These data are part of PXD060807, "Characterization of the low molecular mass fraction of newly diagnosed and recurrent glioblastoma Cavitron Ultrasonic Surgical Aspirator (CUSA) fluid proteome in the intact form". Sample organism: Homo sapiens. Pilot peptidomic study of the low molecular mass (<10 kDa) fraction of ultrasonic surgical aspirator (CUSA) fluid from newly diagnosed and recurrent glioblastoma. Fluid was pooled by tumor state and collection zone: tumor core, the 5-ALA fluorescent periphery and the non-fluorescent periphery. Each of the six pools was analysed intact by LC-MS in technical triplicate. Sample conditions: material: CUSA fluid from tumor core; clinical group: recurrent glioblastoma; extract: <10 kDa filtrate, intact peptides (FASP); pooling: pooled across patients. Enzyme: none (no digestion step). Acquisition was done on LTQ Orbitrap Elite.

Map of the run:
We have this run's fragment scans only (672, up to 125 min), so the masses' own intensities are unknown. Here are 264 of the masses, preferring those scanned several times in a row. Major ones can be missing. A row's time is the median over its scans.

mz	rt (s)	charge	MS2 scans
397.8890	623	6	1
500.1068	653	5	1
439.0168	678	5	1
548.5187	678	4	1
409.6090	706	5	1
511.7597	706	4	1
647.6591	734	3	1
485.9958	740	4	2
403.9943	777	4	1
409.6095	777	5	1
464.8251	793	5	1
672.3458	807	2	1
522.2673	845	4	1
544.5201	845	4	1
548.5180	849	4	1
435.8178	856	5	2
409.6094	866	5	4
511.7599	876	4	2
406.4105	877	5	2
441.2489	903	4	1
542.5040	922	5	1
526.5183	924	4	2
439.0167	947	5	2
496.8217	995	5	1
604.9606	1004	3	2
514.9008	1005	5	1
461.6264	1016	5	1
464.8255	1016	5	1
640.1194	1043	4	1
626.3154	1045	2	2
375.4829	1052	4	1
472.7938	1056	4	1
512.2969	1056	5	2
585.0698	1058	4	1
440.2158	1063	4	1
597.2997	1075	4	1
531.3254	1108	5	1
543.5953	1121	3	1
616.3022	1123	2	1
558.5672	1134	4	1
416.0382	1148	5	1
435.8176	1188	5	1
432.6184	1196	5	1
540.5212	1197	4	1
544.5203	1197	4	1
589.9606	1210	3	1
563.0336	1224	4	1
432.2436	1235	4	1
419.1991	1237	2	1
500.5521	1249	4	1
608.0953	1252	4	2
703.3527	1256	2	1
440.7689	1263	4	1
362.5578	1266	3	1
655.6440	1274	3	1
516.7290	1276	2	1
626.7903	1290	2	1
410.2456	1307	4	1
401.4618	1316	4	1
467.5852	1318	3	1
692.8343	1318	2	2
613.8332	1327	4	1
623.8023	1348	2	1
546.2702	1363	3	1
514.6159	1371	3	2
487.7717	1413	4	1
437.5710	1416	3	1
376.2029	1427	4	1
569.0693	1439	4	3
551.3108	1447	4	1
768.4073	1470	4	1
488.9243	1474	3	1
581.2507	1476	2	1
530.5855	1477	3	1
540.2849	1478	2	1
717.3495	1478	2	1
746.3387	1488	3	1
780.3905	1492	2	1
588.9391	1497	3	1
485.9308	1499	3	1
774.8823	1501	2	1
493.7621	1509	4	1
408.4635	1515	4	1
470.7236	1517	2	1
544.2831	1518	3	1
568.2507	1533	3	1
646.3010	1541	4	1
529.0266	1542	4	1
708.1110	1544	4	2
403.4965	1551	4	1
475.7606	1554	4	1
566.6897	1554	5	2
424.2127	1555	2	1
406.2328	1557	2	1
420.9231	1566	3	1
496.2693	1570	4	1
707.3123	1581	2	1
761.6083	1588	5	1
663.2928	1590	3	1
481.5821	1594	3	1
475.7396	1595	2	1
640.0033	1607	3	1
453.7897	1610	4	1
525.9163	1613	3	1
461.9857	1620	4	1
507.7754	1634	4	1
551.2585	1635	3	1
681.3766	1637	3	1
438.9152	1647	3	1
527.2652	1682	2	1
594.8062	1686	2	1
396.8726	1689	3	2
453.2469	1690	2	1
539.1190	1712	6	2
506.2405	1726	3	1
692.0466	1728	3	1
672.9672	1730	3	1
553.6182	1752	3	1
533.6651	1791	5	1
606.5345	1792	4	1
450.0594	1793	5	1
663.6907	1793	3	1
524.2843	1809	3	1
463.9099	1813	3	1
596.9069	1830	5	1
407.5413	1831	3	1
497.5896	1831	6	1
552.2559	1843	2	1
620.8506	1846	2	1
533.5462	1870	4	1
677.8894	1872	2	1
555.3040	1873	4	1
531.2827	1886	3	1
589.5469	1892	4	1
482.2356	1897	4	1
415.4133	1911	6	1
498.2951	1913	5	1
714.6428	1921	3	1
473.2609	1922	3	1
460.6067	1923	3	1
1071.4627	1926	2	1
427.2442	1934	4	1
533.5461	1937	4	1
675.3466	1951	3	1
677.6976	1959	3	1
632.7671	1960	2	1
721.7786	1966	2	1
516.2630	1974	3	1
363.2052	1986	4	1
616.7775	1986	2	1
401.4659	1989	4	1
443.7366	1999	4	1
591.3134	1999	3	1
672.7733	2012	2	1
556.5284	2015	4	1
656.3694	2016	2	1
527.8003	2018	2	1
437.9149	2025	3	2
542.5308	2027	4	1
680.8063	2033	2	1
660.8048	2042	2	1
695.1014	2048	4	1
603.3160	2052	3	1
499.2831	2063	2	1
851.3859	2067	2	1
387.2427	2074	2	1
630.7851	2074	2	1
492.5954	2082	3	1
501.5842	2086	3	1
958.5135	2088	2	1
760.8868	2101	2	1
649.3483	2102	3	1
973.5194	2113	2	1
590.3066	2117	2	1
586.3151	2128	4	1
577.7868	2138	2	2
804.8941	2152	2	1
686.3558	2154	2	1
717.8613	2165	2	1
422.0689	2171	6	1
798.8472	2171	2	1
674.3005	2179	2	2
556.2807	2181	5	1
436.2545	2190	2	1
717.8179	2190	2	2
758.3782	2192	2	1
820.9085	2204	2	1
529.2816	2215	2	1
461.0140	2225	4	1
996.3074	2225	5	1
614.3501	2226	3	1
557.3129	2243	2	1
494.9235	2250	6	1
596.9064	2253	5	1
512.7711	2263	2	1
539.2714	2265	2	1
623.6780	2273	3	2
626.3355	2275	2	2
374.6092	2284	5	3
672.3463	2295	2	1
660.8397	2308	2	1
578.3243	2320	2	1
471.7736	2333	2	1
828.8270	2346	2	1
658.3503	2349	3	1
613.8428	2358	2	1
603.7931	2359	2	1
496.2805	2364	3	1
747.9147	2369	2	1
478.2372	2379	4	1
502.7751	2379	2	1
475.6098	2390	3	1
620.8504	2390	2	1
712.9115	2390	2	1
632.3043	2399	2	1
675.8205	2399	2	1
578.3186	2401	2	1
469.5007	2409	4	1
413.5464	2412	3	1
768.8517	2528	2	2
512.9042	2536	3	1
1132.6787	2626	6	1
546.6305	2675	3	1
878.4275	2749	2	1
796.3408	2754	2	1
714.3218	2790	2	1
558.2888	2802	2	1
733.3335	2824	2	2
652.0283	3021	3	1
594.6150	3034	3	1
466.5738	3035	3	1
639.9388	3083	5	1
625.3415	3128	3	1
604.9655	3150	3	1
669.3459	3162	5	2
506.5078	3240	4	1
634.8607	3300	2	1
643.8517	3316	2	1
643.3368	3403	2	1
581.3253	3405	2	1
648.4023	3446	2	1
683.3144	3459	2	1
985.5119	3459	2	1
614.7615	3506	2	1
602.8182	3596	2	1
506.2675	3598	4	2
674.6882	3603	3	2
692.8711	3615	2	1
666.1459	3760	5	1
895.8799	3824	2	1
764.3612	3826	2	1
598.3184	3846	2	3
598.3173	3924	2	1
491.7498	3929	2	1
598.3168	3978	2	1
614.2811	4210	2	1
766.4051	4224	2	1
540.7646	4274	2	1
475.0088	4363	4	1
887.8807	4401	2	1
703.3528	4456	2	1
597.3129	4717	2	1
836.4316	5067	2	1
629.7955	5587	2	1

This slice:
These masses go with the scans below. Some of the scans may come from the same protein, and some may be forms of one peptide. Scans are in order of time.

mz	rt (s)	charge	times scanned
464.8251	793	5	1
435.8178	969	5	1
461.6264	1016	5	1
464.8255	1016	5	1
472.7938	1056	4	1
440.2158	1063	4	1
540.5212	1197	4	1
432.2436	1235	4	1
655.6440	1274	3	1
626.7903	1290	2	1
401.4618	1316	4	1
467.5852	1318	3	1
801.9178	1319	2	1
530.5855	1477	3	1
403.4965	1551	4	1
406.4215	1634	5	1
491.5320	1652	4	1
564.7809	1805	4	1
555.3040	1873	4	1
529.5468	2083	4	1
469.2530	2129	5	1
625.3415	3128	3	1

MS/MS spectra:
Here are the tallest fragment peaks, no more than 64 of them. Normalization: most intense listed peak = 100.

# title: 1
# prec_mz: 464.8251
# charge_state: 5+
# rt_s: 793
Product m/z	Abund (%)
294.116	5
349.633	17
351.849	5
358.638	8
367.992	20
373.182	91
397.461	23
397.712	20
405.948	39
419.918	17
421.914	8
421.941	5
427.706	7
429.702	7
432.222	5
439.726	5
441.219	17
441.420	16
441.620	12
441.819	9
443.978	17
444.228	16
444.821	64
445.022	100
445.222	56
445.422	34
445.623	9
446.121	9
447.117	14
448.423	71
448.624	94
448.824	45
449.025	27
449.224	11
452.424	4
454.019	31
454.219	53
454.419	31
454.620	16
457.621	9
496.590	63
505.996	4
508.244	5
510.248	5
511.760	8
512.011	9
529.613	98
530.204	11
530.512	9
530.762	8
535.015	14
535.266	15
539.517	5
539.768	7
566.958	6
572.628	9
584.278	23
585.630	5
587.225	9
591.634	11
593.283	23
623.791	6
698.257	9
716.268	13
First choice: EVGEDGEDLLVKDDCVNTVTGI (60%)
Explained peaks: b5 530.204 | b6 +G 587.225 | b7 +E 716.268 | y12-NH3^2+ 623.791 | b7-H2O 698.257

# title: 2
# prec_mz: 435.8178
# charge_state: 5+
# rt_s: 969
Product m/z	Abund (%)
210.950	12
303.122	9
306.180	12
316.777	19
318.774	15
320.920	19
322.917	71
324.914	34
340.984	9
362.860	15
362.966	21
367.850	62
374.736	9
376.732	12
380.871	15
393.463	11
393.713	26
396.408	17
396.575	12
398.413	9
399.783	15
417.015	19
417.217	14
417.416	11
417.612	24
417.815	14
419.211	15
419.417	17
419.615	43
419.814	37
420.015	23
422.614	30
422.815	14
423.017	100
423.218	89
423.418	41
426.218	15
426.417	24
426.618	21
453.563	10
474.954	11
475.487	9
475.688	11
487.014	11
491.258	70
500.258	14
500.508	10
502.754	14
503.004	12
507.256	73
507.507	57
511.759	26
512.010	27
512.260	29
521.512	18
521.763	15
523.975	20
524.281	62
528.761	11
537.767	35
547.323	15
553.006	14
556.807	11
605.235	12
First choice: M(ox)RDGEVIKESKQEHKDVM (60%)
Explained peaks: y9^3+ 367.850 | y11^3+ +KE 453.563 | y12^3+ +I 491.258 | y13^3+ +V 524.281 | b5 605.235 | b5^2+ 303.122 | b9^2+ 537.767 | b9-H2O^2+ 528.761 | precursor-CH4SO^5+ 423.017 | precursor-CH4SO^5+ isotope 423.218 | precursor-CH4SO^5+ 2nd isotope 423.418

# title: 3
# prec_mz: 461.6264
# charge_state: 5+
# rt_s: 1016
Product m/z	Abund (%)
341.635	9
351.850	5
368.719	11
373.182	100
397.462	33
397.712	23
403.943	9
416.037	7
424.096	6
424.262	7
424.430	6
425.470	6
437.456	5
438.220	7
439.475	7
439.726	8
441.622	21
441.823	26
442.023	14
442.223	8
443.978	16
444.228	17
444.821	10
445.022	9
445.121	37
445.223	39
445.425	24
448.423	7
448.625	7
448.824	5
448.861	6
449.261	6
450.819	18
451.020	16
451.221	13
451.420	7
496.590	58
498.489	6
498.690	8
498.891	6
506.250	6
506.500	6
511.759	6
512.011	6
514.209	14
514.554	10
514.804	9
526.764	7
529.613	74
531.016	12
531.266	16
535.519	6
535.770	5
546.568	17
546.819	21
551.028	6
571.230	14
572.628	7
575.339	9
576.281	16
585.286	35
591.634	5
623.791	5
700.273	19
First choice: EMRDGEVIKESKQEHKDVM(ox) (85%)
Explained peaks: y9^3+ 373.182 | y10^2+ +E 623.791 | y12^3+ +IK 496.590 | y13^3+ +V 529.613 | y14^3+ +E 572.628 | y15^3+ +G 591.634 | b4-H2O 514.209 | b5-H2O 571.230 | b6-H2O 700.273 | b10-H2O^2+ 585.286 | precursor-CH4SO^5+ 448.824

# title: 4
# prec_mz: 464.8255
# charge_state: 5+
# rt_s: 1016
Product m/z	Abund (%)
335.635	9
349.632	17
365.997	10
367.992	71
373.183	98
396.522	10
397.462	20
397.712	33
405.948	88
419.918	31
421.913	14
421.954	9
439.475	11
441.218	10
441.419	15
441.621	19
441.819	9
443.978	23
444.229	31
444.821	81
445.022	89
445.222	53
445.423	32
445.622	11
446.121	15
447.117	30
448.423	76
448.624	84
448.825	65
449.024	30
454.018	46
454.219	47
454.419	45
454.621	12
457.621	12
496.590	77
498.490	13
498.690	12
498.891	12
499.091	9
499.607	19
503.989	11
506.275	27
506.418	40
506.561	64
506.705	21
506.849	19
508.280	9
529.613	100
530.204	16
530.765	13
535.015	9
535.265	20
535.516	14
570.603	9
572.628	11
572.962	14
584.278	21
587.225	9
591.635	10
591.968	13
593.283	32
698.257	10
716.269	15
First choice: NTKVDKTVERKCCVECPPCPA (60%)
Explained peaks: y6 587.225 | y7 +E 716.269 | b9^2+ 508.280 | y7-H2O 698.257

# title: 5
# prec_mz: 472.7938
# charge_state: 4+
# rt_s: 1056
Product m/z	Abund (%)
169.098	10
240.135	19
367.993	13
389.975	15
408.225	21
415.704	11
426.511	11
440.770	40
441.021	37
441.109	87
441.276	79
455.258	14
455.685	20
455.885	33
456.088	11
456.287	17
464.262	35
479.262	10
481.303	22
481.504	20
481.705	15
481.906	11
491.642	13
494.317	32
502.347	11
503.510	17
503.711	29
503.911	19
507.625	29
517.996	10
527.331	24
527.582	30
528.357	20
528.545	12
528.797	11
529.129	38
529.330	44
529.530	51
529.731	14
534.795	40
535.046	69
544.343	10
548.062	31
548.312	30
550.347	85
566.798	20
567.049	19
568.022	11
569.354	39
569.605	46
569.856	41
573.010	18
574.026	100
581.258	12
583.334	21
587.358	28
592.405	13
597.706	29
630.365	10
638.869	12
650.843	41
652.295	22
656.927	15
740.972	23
First choice: PAAPAPAEKTPVKKKARK (99%)
Explained peaks: y4 502.347 | y9^2+ 528.357 | y10^2+ +K 592.405 | y11^2+ +E 656.927 | y13^2+ +PA 740.972 | y13^3+ 494.317 | y14^3+ +A 517.996 | y15^3+ +P 550.347 | y16^3+ +A 574.026 | y17^3+ +A 597.706 | b2 +PA 169.098 | b3 +A 240.135 | b5 +PA 408.225

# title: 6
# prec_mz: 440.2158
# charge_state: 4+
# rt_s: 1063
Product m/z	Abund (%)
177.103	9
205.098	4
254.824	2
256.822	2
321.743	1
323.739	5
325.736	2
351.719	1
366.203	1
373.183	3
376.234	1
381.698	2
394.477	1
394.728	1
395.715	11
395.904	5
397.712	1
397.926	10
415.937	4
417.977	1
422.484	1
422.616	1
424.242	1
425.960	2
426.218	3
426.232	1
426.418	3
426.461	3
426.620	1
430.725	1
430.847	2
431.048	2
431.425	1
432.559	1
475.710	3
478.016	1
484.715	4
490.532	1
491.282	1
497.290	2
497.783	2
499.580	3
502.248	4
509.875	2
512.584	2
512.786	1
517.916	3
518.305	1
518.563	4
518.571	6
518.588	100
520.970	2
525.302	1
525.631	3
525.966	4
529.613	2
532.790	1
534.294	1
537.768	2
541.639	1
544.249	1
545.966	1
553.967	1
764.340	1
First choice: GSFLLSGQVDYAAFGEP (55%) or GFGYGGRASDYKSAHKG (20%)
More than one sequence is compatible with the scan.
Explained peaks under the best match: y16^4+ 425.960 | b5 518.305

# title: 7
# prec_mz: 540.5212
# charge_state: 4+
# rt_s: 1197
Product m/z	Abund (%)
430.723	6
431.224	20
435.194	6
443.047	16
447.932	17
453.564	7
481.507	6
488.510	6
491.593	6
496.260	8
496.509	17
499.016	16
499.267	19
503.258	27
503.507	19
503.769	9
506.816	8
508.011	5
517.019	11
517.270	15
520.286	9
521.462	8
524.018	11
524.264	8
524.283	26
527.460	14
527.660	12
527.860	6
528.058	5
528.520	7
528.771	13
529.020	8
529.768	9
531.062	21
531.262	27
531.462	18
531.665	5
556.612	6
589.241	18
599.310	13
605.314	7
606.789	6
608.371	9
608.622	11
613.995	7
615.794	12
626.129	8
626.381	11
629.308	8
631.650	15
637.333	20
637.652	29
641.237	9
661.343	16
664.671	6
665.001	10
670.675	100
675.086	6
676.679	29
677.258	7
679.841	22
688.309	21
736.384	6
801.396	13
First choice: MRDGEVIKESKQEHKDVM (99%)
Explained peaks: y5 629.308 | y10^2+ 615.794 | y11^2+ +K 679.841 | y11^3+ 453.564 | y12^2+ +I 736.384 | y13^3+ +V 524.283 | y17^3+ 676.679 | b5 589.241 | b6 +V 688.309 | b7 +I 801.396 | b9^2+ +KE 529.768 | b11^2+ +SK 637.333 | b14^3+ +QEH 556.612 | b15^3+ +K 599.310 | b16^3+ +D 637.652 | b17^3+ +V 670.675 | y7-NH3^2+ 435.194 | y10-H2O^2+ 606.789

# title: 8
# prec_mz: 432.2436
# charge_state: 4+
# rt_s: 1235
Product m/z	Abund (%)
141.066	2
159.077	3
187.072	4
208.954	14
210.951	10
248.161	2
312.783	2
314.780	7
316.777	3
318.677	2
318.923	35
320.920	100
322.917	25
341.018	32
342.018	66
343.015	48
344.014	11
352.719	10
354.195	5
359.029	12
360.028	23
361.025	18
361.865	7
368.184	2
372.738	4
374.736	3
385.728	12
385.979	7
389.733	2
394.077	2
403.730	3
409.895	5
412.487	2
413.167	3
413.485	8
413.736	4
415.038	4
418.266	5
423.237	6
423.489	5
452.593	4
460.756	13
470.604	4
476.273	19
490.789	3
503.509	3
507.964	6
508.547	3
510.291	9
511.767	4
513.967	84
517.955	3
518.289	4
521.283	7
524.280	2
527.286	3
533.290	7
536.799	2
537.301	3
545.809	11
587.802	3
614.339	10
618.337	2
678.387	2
First choice: GELAKHAVSEGTKAVTK (99%)
Explained peaks: y2 +TK 248.161 | y4 +AV 418.266 | y7^2+ +GTK 352.719 | y9^2+ +SE 460.756 | y10^2+ +V 510.291 | y11^2+ +A 545.809 | y12^2+ +H 614.339 | y12^3+ 409.895 | y13^2+ +K 678.387 | y13^3+ 452.593 | y14^3+ +A 476.273 | y15^3+ +L 513.967 | y15^4+ 385.728 | b2 +GE 187.072 | b6^2+ 318.677 | b7^2+ +A 354.195 | b8^2+ +V 403.730 | b10^2+ +SE 511.767 | b16^3+ 527.286 | y11-H2O^2+ 536.799 | y11-NH3^2+ 537.301 | b6-H2O 618.337 | a2 159.077 | y15^4+ isotope 385.979

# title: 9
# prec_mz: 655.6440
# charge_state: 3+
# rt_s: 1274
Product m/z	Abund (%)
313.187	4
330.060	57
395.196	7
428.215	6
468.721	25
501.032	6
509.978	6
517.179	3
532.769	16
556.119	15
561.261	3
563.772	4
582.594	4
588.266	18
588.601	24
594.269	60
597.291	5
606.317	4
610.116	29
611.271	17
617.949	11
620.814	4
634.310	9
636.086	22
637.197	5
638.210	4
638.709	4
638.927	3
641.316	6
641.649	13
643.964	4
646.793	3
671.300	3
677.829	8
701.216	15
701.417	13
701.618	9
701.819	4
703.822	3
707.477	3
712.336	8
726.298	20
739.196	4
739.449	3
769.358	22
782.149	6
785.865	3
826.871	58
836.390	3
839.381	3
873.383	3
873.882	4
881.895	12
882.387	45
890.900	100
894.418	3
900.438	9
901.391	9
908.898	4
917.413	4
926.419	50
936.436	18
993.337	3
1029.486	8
First choice: IAQDNETEKPIDSETKM(ox) (99%)
Explained peaks: y3 +TKM(ox) 395.196 | y5 +SE 611.271 | y6 +D 726.298 | y7 +I 839.381 | y8 +P 936.436 | y8^2+ 468.721 | y9^2+ +K 532.769 | y10^2+ +E 597.291 | y12^2+ +ET 712.336 | y13^2+ +N 769.358 | y14^2+ +D 826.871 | y15^2+ +Q 890.900 | y15^3+ 594.269 | y16^2+ +A 926.419 | y16^3+ 617.949 | b3 +IAQ 313.187 | b4 +D 428.215 | b6 +NE 671.300 | b8 +TE 901.391 | b9 +K 1029.486 | b10^2+ +P 563.772 | b12^2+ +ID 677.829 | b14^2+ +SE 785.865 | b15^2+ +T 836.390 | b16^2+ +K 900.438 | y12-NH3^2+ 703.822 | y15-H2O^2+ 881.895 | y15-NH3^2+ 882.387 | y16-CH4SO^2+ 894.418 | y16-H2O^2+ 917.413 | precursor-CH4SO^3+ 634.310

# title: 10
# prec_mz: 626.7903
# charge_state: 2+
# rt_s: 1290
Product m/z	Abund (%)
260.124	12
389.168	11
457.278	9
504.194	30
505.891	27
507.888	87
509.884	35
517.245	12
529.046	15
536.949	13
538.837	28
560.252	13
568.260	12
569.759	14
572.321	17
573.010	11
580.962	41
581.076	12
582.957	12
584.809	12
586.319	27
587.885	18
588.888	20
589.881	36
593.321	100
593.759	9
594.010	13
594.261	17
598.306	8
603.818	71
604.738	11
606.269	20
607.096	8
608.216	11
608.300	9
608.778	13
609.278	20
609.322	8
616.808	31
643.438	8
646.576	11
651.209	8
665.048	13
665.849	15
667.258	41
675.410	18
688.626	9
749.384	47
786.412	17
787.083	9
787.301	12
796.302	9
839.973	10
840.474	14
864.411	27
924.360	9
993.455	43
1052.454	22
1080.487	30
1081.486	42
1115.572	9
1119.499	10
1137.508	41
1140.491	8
First choice: ISKQEYDESGP (99%)
Explained peaks: y3 +SGP 260.124 | y4 +E 389.168 | y5 +D 504.194 | y6 +Y 667.258 | y7 +E 796.302 | y8 +Q 924.360 | y9 +K 1052.454 | b4 457.278 | b5 +E 586.319 | b6 +Y 749.384 | b7 +D 864.411 | b8 +E 993.455 | b9 +S 1080.487 | b10 +G 1137.508 | b10-H2O 1119.499 | b10-H2O^2+ 560.252

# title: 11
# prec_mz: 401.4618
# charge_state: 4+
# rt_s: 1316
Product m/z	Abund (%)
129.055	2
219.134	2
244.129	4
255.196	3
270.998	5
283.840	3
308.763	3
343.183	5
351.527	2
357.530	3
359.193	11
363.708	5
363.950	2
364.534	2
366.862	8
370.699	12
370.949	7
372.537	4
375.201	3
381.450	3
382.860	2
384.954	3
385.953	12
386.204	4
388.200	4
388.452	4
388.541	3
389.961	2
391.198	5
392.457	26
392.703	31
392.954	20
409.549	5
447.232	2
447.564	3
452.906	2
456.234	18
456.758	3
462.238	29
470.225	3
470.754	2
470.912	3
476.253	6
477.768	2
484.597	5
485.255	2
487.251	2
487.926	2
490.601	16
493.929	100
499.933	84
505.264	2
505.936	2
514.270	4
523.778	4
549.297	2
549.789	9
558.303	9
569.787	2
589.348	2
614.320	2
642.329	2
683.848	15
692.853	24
First choice: SAHKGFKGVDAQGTLS (99%)
Explained peaks: y2 +LS 219.134 | y5 +QGT 505.264 | y15^3+ 505.936 | b9^2+ 456.758 | b10^2+ +D 514.270 | b10^3+ 343.183 | b11^2+ +A 549.789 | b11^3+ 366.862 | b12^3+ +Q 409.549 | b13^2+ +G 642.329 | b14^2+ +T 692.853 | b14^3+ 462.238 | b15^3+ +L 499.933 | y4-H2O 359.193 | y5-H2O 487.251 | b14-H2O^2+ 683.848

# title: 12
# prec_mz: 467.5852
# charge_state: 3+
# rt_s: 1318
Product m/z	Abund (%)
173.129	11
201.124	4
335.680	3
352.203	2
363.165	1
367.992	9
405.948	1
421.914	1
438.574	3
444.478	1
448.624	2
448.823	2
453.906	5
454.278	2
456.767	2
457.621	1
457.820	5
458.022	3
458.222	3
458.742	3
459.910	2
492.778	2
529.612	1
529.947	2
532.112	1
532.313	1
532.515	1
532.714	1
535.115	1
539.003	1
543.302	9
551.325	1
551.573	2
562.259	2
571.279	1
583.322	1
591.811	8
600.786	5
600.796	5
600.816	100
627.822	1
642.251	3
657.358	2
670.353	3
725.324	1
First choice: SLDTKSVSEGHLK (99%)
Explained peaks: y4 454.278 | y5 +E 583.322 | y6 +S 670.353 | y6^2+ 335.680 | y9^2+ +KSV 492.778 | y10^2+ +T 543.302 | y11^2+ +D 600.816 | y12^2+ +L 657.358 | y12^3+ 438.574 | b2 +SL 201.124 | b11^2+ 571.279 | b12^2+ +L 627.822 | y11-H2O^2+ 591.811 | a2 173.129

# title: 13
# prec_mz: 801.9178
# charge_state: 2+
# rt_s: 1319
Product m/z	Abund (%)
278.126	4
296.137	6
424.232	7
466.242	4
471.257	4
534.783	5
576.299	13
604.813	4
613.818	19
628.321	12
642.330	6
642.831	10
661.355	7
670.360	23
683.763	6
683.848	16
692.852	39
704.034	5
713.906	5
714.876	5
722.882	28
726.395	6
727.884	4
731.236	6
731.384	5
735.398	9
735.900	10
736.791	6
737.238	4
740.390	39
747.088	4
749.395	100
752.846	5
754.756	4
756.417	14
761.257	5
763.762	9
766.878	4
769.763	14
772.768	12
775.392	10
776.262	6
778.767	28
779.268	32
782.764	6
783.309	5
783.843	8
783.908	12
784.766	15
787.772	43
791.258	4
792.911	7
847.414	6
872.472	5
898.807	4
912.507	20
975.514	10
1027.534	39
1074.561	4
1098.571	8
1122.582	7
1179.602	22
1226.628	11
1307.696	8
First choice: SAHKGFKGVDAQGTLS (99%)
Explained peaks: y6 576.299 | y9 +GVD 847.414 | y10 +K 975.514 | y11 +F 1122.582 | y12 +G 1179.602 | y13 +K 1307.696 | y14^2+ +H 722.882 | b3 +SAH 296.137 | b4 +K 424.232 | b6 +GF 628.321 | b7 +K 756.417 | b9 +GV 912.507 | b10 +D 1027.534 | b11 +A 1098.571 | b12 +Q 1226.628 | b12^2+ 613.818 | b13^2+ +G 642.330 | b14^2+ +T 692.852 | b15^2+ +L 749.395 | b3-H2O 278.126 | b12-H2O^2+ 604.813 | b14-H2O^2+ 683.848 | b15-H2O^2+ 740.390 | precursor-H2O^2+ 792.911

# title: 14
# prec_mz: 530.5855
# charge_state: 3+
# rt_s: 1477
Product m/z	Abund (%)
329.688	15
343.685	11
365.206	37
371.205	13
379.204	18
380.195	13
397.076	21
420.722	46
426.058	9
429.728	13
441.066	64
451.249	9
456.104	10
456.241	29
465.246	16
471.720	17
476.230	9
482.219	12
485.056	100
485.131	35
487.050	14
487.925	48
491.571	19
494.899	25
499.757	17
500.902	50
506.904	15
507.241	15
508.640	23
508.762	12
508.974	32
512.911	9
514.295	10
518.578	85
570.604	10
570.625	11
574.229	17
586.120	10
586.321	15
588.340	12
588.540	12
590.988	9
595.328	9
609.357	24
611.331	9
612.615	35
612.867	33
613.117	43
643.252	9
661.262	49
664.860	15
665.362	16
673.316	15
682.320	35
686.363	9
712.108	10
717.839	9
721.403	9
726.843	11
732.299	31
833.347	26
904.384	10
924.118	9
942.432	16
First choice: HGSKYLATASTMDHA (99%)
Explained peaks: y5 574.229 | y6 +S 661.262 | y7 +A 732.299 | y8 +T 833.347 | y9 +A 904.384 | y14^2+ 726.843 | b6 686.363 | b6^2+ 343.685 | b7^2+ +A 379.204 | b8^2+ +T 429.728 | b9^2+ +A 465.246 | b10^2+ +S 508.762 | b13^2+ +TMD 682.320 | y6-H2O 643.252 | y14-H2O^2+ 717.839 | b8-H2O^2+ 420.722 | b9-H2O^2+ 456.241 | b10-H2O^2+ 499.757 | b13-H2O^2+ 673.316

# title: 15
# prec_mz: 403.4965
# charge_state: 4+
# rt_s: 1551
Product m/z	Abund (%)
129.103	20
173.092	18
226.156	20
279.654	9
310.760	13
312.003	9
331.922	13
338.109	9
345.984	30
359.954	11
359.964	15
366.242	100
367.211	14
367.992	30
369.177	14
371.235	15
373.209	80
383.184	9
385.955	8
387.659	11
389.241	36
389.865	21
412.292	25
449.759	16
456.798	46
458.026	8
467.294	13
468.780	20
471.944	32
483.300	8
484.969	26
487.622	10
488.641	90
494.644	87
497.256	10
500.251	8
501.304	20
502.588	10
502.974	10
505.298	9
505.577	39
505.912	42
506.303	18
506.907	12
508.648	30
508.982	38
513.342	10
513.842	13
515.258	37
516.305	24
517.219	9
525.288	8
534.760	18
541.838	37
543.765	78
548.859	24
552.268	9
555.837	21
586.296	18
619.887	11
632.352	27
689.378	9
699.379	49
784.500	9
First choice: SARAEAIKALVKPKE (99%)
Explained peaks: y3 +PKE 373.209 | y4 +K 501.304 | y7 +ALV 784.500 | y8^2+ +K 456.798 | y9^2+ +I 513.342 | y10^2+ +A 548.859 | y10^3+ 366.242 | y13^3+ +RAE 484.969 | y14^3+ +A 508.648 | b5 515.258 | b6 +A 586.296 | b7 +I 699.379 | b9^2+ +KA 449.759 | b10^2+ +L 506.303 | b11^2+ +V 555.837 | b12^2+ +K 619.887 | b14^3+ +PK 488.641 | internal-KP 226.156 | internal-KALV 412.292 | y14^3+ isotope 508.982

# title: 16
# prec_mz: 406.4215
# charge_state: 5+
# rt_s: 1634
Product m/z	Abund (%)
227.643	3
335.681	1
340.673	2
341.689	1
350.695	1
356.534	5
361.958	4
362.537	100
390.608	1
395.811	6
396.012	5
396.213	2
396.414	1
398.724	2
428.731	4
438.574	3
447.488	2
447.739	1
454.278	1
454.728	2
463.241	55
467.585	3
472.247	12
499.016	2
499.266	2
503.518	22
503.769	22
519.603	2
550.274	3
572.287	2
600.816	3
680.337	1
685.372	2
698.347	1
Against scan 12, the neutral mass is about 627.34 Da heavier. Recurring here: that scan's y4, y6^2+, y11^2+ and y12^3+.
First choice: QIRETSLDTKSVSEGHLK (90%)
Explained peaks: y4 454.278 | y4^2+ 227.643 | y6^2+ +SE 335.681 | y8^2+ +SV 428.731 | y10^3+ +TK 362.537 | y11^2+ +D 600.816 | y12^3+ +L 438.574 | y13^3+ +S 467.585 | b8^2+ 472.247 | b6-NH3 698.347 | b8-H2O^2+ 463.241

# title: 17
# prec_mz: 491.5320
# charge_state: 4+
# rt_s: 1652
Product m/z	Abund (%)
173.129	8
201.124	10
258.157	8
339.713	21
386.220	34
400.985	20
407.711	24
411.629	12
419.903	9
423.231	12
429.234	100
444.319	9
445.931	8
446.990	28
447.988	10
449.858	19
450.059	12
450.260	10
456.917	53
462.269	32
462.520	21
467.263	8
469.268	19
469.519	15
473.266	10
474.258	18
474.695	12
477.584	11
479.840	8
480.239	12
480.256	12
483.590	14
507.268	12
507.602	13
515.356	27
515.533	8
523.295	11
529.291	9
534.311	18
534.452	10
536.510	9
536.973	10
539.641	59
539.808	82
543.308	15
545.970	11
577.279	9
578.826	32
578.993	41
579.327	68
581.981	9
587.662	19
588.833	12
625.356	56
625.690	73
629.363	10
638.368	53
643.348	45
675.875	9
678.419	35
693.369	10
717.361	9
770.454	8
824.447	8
First choice: RTKKNKEEAAEYAKLLA (99%)
Explained peaks: y4 444.319 | y5 +A 515.356 | y6 +Y 678.419 | y6^2+ 339.713 | b2 +RT 258.157 | b9^2+ 543.308 | b10^2+ +A 578.826 | b10^3+ 386.220 | b11^2+ +E 643.348 | b11^3+ 429.234 | b12^3+ +Y 483.590 | b13^3+ +A 507.268 | b14^2+ +K 824.447 | b15^3+ +L 587.662 | b16^3+ +L 625.356 | b13^3+ isotope 507.602 | b16^3+ isotope 625.690

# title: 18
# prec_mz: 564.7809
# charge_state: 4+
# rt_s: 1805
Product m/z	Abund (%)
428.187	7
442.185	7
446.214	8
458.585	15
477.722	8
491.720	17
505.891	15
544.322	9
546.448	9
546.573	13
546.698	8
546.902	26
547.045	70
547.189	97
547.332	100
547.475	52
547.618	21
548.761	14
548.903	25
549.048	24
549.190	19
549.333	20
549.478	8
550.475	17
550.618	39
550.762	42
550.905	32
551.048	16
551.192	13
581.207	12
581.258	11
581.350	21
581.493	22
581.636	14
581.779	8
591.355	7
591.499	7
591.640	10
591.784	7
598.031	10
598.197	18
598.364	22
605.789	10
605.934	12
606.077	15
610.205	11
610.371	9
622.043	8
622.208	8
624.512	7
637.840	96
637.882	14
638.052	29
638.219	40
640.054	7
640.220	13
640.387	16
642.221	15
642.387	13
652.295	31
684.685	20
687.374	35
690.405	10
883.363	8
First choice: GM(ox)GQKDSYVGDEAQSKRGILT (60%)
Explained peaks: y12^2+ 637.840 | y13^2+ +V 687.374 | y13^3+ 458.585 | y19^3+ 684.685 | b8 883.363 | b8^2+ 442.185 | b9^2+ +V 491.720

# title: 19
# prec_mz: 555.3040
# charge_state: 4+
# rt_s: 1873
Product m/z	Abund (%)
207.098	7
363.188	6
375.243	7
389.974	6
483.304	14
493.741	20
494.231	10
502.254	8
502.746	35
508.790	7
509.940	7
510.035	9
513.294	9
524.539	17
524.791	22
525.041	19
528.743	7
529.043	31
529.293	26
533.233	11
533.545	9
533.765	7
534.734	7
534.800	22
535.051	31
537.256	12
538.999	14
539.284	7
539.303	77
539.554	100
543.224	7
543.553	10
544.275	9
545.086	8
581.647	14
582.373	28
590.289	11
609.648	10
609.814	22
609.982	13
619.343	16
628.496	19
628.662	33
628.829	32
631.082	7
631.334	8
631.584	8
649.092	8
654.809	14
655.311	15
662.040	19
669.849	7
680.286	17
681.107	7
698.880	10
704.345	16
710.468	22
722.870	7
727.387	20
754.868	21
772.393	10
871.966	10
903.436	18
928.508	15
First choice: RNIVVKTVEM(ox)RDGEVIKES (99%)
Explained peaks: y3 +KES 363.188 | y10^2+ 590.289 | y11^2+ +E 654.809 | y12^2+ +V 704.345 | y13^2+ +T 754.868 | b4 483.304 | b5 +V 582.373 | b6 +K 710.468 | b15^2+ 871.966 | b15^3+ 581.647 | b16^2+ +I 928.508 | b16^3+ 619.343 | b17^3+ +K 662.040 | y13-CH4SO^2+ 722.870 | precursor-CH4SO^4+ 539.303 | precursor-CH4SO^4+ isotope 539.554 | y11^2+ isotope 655.311

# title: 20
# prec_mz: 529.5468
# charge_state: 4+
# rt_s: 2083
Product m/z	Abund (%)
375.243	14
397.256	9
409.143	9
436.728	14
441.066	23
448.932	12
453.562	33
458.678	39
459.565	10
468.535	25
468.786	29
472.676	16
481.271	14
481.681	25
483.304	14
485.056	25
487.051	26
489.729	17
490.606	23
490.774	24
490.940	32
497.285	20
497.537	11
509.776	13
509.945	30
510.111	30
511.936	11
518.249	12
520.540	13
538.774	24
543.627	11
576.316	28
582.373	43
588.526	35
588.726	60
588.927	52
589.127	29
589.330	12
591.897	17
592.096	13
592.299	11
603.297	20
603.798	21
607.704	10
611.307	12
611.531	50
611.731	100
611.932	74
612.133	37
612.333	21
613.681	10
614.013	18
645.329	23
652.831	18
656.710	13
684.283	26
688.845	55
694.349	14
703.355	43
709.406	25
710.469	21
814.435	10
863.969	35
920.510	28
Relative to scan 19, this peptide measures about 103.03 Da lighter. Recurring here: that scan's b4, b5 and b6. Shifted by that mass, divided by the ion's charge: that scan's y10^2+ to 538.774 (y9^2+ here), y11^2+ to 603.297 (y10^2+ here), y12^2+ to 652.831 (y11^2+ here), y13^2+ to 703.355 (y12^2+ here).
First choice: RNIVVKTVEMRDGEVIKE (99%)
Explained peaks: y9^2+ 538.774 | y10^2+ +E 603.297 | y11^2+ +V 652.831 | y12^2+ +T 703.355 | y13^3+ +K 511.936 | b4 483.304 | b5 +V 582.373 | b6 +K 710.469 | b12^3+ 481.271 | b14^2+ +GE 814.435 | b15^2+ +V 863.969 | b15^3+ 576.316 | b16^2+ +I 920.510 | b16^3+ 614.013 | b17^3+ +K 656.710 | y12-H2O^2+ 694.349 | b7-H2O^2+ 397.256 | y10^2+ isotope 603.798

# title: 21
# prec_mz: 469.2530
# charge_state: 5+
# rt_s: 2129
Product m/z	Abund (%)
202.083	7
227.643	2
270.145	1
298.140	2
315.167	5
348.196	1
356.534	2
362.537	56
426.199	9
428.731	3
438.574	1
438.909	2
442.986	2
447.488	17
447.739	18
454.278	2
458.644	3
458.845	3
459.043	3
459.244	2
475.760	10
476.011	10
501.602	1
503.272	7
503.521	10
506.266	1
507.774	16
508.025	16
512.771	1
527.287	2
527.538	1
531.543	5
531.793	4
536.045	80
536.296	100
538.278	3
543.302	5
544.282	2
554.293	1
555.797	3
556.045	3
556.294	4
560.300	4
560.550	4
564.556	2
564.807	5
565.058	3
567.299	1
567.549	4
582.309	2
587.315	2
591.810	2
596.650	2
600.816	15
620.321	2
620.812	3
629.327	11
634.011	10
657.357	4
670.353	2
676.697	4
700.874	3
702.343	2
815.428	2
Compared with scan 16, this peptide measures about 314.16 Da heavier. Recurring here: that scan's y4, y4^2+, y8^2+, y10^3+, y11^2+ and y12^3+. Shifted by that mass, divided by the ion's charge: that scan's b8^2+ to 629.327 (b11^2+ here).
First choice: SNLQIRETSLDTKSVSEGHLK (99%)
Explained peaks: y4 454.278 | y4^2+ 227.643 | y6 +SE 670.353 | y8^2+ +SV 428.731 | y10^2+ +TK 543.302 | y10^3+ 362.537 | y11^2+ +D 600.816 | y12^2+ +L 657.357 | y12^3+ 438.574 | y13^2+ +S 700.874 | y15^3+ +ET 544.282 | y17^3+ +IR 634.011 | y18^3+ +Q 676.697 | b2 +SN 202.083 | b3 +L 315.167 | b11^2+ 629.327 | b16^3+ 587.315 | y11-H2O^2+ 591.810 | b3-NH3 298.140 | b4-NH3 426.199 | b6-NH3^2+ 348.196 | b9-H2O^2+ 506.266 | b11-H2O^2+ 620.321 | b11-NH3^2+ 620.812 | y12^3+ isotope 438.909

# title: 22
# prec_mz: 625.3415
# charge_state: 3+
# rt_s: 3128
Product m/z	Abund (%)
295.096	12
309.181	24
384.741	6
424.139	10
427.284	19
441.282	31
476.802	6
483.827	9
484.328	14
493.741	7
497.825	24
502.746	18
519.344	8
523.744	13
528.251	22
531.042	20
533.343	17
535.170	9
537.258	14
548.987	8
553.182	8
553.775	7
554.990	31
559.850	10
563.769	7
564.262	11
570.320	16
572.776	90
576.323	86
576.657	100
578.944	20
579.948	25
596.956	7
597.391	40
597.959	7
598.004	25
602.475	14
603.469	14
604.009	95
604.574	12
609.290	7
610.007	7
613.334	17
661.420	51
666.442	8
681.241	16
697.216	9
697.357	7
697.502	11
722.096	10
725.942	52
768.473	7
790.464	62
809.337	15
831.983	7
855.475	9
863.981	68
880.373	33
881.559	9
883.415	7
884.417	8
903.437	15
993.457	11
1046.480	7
First choice: (ac)-ASKRALVILAKGAEEM(ox)E (99%)
Explained peaks: y2 +M(ox)E 295.096 | y3 +E 424.139 | y4 +E 553.182 | y6 +GA 681.241 | y7 +K 809.337 | y8 +A 880.373 | y9 +L 993.457 | y10^2+ +I 553.775 | b7 768.473 | b7^2+ 384.741 | b8 +I 881.559 | b8^2+ 441.282 | b9^2+ +L 497.825 | b10^2+ +A 533.343 | b11^2+ +K 597.391 | b13^2+ +GA 661.420 | b14^2+ +E 725.942 | b15^2+ +E 790.464 | b16^2+ +M(ox) 863.981 | y4-H2O 535.170 | b16-NH3^2+ 855.475 | precursor-CH4SO^3+ 604.009

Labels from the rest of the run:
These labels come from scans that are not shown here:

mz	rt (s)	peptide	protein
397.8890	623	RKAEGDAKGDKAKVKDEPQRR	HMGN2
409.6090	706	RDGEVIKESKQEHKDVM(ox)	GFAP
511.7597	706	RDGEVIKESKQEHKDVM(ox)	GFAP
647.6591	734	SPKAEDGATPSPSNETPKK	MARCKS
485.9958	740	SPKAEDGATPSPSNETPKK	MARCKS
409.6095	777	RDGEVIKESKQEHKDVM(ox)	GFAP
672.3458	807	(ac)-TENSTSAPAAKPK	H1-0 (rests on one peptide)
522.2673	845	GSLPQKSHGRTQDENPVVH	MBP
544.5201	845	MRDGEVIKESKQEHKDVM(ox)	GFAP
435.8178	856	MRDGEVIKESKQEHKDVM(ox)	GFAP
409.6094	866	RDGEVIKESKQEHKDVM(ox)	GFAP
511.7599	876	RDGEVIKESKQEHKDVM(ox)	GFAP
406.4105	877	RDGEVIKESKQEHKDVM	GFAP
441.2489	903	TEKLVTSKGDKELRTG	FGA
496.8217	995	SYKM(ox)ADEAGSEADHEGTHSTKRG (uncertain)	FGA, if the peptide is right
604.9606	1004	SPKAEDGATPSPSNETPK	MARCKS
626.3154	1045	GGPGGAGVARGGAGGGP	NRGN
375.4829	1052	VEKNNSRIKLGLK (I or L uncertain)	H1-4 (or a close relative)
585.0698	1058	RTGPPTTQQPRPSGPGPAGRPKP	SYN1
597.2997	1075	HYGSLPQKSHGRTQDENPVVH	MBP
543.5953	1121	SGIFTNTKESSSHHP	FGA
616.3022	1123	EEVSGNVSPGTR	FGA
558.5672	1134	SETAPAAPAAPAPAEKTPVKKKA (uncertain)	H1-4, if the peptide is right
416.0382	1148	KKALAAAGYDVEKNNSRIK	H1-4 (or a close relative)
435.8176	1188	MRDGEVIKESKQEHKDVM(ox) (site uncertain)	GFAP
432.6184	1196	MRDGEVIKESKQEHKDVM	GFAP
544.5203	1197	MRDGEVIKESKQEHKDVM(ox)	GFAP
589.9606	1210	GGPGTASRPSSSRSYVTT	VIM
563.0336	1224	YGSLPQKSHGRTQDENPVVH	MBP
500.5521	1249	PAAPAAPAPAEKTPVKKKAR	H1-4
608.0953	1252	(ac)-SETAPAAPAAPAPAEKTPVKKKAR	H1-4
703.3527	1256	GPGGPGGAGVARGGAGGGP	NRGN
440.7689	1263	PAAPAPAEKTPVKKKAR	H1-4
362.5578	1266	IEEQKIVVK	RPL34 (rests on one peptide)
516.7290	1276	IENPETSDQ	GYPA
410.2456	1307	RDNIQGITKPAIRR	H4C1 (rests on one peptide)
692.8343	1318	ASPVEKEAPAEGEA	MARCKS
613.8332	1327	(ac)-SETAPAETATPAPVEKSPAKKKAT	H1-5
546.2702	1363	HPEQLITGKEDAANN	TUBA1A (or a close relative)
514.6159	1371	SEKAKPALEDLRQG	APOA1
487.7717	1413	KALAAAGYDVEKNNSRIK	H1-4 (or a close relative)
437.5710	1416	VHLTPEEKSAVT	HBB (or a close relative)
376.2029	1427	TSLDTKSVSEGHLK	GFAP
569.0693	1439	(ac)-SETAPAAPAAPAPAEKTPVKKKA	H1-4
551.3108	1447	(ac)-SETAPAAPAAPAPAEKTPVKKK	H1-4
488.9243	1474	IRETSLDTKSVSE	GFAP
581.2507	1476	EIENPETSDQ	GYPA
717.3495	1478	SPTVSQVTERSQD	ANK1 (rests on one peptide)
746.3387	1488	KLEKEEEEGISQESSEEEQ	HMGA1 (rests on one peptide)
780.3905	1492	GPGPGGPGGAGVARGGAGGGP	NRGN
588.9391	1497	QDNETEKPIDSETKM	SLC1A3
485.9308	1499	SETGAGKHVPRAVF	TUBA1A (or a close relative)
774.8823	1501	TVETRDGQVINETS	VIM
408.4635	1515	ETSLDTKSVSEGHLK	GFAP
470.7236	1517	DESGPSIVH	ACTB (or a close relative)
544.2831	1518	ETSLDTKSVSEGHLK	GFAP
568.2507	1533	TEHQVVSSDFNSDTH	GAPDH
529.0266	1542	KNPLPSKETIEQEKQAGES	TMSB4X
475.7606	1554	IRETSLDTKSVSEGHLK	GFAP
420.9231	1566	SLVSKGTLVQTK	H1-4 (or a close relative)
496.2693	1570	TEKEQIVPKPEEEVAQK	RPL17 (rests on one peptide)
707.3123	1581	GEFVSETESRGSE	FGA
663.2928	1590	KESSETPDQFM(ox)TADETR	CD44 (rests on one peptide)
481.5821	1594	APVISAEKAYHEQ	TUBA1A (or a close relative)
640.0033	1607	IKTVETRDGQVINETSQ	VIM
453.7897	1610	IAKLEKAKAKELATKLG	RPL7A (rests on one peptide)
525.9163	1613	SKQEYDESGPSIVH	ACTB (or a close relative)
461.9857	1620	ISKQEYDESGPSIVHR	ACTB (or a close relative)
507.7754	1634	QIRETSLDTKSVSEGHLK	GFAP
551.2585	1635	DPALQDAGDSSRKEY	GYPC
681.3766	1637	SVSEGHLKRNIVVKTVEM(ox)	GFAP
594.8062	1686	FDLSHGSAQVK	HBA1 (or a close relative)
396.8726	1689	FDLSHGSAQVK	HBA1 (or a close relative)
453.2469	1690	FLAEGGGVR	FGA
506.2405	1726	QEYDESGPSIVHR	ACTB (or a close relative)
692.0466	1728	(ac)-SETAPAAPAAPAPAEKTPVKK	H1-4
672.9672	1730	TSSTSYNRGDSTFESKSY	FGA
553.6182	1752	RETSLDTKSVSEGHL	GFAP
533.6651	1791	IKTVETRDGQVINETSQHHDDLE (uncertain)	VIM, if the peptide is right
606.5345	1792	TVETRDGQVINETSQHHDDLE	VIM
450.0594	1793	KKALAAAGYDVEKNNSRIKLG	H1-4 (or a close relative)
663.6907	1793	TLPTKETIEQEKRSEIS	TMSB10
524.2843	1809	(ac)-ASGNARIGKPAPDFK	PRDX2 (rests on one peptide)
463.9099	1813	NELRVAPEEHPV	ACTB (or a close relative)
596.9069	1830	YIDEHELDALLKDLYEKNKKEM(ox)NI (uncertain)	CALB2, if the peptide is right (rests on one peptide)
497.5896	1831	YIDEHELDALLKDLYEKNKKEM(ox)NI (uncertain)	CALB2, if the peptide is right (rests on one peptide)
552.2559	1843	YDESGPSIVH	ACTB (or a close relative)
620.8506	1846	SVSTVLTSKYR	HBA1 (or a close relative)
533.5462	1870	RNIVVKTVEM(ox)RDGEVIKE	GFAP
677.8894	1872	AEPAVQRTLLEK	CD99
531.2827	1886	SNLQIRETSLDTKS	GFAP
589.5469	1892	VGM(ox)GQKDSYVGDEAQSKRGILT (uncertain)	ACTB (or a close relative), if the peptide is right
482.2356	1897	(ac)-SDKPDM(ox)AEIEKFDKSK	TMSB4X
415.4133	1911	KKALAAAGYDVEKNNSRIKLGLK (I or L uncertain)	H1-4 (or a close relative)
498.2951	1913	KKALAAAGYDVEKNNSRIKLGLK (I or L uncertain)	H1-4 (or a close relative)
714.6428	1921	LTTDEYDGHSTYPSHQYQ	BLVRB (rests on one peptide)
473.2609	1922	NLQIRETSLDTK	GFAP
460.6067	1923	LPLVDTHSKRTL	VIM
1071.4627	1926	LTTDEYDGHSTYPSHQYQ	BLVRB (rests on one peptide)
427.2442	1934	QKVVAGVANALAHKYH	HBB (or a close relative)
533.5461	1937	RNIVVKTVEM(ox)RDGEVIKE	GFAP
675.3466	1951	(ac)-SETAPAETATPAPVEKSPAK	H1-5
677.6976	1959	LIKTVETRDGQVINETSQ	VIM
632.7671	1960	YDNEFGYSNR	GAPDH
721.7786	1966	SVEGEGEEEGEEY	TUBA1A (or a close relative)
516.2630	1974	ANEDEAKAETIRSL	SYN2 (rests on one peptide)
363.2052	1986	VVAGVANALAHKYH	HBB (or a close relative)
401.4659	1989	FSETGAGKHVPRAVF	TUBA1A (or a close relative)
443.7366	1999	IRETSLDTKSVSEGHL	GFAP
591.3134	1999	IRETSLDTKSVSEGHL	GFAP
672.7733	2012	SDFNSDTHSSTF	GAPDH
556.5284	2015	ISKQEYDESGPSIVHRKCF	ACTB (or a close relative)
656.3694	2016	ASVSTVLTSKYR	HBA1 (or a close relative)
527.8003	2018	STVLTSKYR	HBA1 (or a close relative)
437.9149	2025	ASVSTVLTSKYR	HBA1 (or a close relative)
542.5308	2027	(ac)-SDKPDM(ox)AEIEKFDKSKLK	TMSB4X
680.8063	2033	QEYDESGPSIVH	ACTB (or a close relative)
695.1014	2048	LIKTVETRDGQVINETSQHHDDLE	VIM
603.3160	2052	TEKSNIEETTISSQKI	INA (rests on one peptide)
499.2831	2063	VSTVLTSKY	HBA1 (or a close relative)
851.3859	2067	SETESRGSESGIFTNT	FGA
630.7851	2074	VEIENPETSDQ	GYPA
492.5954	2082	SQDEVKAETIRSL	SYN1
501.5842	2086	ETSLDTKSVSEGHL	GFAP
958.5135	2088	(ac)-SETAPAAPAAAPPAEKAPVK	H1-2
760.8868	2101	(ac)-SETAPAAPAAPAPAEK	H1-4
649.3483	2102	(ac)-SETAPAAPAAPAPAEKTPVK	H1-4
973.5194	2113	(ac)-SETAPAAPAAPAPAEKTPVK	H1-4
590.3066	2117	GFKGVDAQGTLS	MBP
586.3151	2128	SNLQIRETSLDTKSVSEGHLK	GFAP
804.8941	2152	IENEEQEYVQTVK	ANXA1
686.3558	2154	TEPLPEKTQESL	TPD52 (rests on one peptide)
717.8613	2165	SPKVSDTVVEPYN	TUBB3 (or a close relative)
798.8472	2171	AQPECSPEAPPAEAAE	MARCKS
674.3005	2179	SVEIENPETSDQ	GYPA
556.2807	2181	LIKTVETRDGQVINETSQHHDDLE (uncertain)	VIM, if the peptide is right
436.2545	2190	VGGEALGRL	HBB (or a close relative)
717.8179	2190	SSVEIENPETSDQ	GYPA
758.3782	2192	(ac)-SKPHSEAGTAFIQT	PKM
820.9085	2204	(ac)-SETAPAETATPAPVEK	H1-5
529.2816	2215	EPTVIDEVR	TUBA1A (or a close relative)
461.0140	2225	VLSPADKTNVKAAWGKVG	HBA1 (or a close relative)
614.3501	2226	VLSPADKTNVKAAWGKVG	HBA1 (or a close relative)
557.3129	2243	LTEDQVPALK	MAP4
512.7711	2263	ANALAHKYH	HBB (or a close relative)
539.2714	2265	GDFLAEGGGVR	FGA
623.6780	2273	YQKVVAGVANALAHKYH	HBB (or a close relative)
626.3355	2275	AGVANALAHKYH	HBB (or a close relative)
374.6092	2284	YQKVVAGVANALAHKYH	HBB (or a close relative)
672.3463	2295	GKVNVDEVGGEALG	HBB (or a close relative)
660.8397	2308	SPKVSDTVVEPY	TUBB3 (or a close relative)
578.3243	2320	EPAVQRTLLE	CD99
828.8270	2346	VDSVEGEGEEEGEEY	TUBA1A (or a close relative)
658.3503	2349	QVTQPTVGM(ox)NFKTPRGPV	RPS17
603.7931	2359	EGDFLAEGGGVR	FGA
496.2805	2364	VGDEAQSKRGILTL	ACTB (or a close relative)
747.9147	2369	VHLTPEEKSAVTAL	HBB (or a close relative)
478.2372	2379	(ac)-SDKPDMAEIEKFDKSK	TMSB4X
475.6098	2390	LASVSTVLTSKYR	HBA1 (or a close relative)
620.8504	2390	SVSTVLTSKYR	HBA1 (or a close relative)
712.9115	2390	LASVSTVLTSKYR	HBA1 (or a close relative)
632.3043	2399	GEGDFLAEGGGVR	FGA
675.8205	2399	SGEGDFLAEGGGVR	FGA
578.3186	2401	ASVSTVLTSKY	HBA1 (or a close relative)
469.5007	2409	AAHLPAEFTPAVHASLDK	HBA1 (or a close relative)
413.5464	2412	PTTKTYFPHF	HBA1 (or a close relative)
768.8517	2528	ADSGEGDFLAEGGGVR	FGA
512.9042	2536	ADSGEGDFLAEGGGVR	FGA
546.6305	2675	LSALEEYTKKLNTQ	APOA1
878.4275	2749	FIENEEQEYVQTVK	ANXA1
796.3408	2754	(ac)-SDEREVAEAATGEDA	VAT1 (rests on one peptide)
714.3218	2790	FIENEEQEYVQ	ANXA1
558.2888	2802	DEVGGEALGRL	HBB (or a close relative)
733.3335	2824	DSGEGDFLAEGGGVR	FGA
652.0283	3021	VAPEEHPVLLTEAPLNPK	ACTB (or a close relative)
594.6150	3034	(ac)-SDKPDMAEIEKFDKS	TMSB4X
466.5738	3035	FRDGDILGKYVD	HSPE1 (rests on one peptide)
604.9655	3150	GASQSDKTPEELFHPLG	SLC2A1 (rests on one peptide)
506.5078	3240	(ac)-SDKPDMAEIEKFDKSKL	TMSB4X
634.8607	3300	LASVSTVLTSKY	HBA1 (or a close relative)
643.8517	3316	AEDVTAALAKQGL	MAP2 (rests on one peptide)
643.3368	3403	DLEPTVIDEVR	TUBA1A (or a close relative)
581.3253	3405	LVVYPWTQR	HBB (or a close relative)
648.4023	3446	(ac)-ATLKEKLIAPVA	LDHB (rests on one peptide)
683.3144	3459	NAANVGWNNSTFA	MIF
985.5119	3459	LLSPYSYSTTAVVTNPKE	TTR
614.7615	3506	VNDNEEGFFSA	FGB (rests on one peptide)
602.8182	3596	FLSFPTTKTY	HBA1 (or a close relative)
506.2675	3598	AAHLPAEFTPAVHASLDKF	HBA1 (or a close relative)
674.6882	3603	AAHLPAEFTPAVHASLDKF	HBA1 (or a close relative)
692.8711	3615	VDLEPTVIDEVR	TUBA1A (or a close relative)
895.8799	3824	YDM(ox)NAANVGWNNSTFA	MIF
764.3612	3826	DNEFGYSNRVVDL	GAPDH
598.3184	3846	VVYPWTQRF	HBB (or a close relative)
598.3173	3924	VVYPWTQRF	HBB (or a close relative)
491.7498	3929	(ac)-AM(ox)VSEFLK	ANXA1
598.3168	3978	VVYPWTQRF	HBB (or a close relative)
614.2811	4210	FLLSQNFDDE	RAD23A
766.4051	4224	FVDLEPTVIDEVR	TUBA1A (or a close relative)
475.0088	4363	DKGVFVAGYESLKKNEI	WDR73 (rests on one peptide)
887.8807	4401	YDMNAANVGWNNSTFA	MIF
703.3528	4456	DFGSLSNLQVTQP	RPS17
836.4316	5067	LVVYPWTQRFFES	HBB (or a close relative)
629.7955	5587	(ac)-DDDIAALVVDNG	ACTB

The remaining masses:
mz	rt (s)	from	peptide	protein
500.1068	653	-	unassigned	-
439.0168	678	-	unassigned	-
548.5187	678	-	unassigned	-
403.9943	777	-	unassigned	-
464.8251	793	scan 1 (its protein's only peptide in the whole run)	EVGEDGEDLLVKDDCVNTVTGI (uncertain)	ZNF644, if the peptide is right (rests on one peptide)
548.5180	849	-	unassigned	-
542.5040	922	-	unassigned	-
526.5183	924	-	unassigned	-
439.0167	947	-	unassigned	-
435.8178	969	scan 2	M(ox)RDGEVIKESKQEHKDVM (uncertain)	GFAP, if the peptide is right
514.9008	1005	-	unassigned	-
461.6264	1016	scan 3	EMRDGEVIKESKQEHKDVM(ox)	GFAP
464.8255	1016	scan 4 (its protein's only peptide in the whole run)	NTKVDKTVERKCCVECPPCPA (uncertain)	IGHG2, if the peptide is right (rests on one peptide)
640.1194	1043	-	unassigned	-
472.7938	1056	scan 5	PAAPAPAEKTPVKKKARK	H1-4
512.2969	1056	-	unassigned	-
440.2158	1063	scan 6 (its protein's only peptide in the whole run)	GSFLLSGQVDYAAFGEP (uncertain)	HOXD1, if the peptide is right (rests on one peptide)
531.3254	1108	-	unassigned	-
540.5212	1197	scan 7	MRDGEVIKESKQEHKDVM	GFAP
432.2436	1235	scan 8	GELAKHAVSEGTKAVTK	H2BC26 (or a close relative)
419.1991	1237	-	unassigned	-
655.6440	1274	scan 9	IAQDNETEKPIDSETKM(ox)	SLC1A3
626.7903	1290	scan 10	ISKQEYDESGP	ACTB (or a close relative)
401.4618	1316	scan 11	SAHKGFKGVDAQGTLS	MBP
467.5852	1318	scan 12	SLDTKSVSEGHLK	GFAP
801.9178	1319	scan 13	SAHKGFKGVDAQGTLS	MBP
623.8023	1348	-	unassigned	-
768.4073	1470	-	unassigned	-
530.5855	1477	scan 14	HGSKYLATASTMDHA	MBP
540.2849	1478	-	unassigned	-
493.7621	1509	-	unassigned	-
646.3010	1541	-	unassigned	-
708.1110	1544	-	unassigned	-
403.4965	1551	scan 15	SARAEAIKALVKPKE	RPL29
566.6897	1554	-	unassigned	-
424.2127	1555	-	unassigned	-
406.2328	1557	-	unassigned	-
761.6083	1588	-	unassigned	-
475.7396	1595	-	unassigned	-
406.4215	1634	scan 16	QIRETSLDTKSVSEGHLK	GFAP
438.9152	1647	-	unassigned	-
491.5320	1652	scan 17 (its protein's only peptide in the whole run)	RTKKNKEEAAEYAKLLA	RPS6 (rests on one peptide)
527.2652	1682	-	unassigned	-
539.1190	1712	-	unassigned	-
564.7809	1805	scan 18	GM(ox)GQKDSYVGDEAQSKRGILT (uncertain)	ACTB (or a close relative), if the peptide is right
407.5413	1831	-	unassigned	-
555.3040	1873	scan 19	RNIVVKTVEM(ox)RDGEVIKES	GFAP
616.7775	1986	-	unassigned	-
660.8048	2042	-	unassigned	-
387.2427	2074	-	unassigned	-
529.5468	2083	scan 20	RNIVVKTVEMRDGEVIKE	GFAP
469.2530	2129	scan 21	SNLQIRETSLDTKSVSEGHLK	GFAP
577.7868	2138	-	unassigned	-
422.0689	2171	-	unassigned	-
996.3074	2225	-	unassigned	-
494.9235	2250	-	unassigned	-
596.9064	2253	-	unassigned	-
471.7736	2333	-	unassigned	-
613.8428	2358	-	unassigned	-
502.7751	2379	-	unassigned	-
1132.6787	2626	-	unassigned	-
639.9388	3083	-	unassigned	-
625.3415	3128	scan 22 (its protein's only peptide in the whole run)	(ac)-ASKRALVILAKGAEEM(ox)E	PARK7 (rests on one peptide)
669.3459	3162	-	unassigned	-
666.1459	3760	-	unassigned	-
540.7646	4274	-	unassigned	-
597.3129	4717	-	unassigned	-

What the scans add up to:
- Scans 3, 7, 12, 16, 19, 20 and 21: 7 peptides of Glial fibrillary acidic protein (GFAP, P14136). These scans cover residues 385-432 of its 432 residues. Scan 2 may belong here too.
- Scans 11, 13 and 14: 2 peptides of Myelin basic protein (MBP, P02686). These scans cover residues 144-158 and 270-285 of its 304 residues.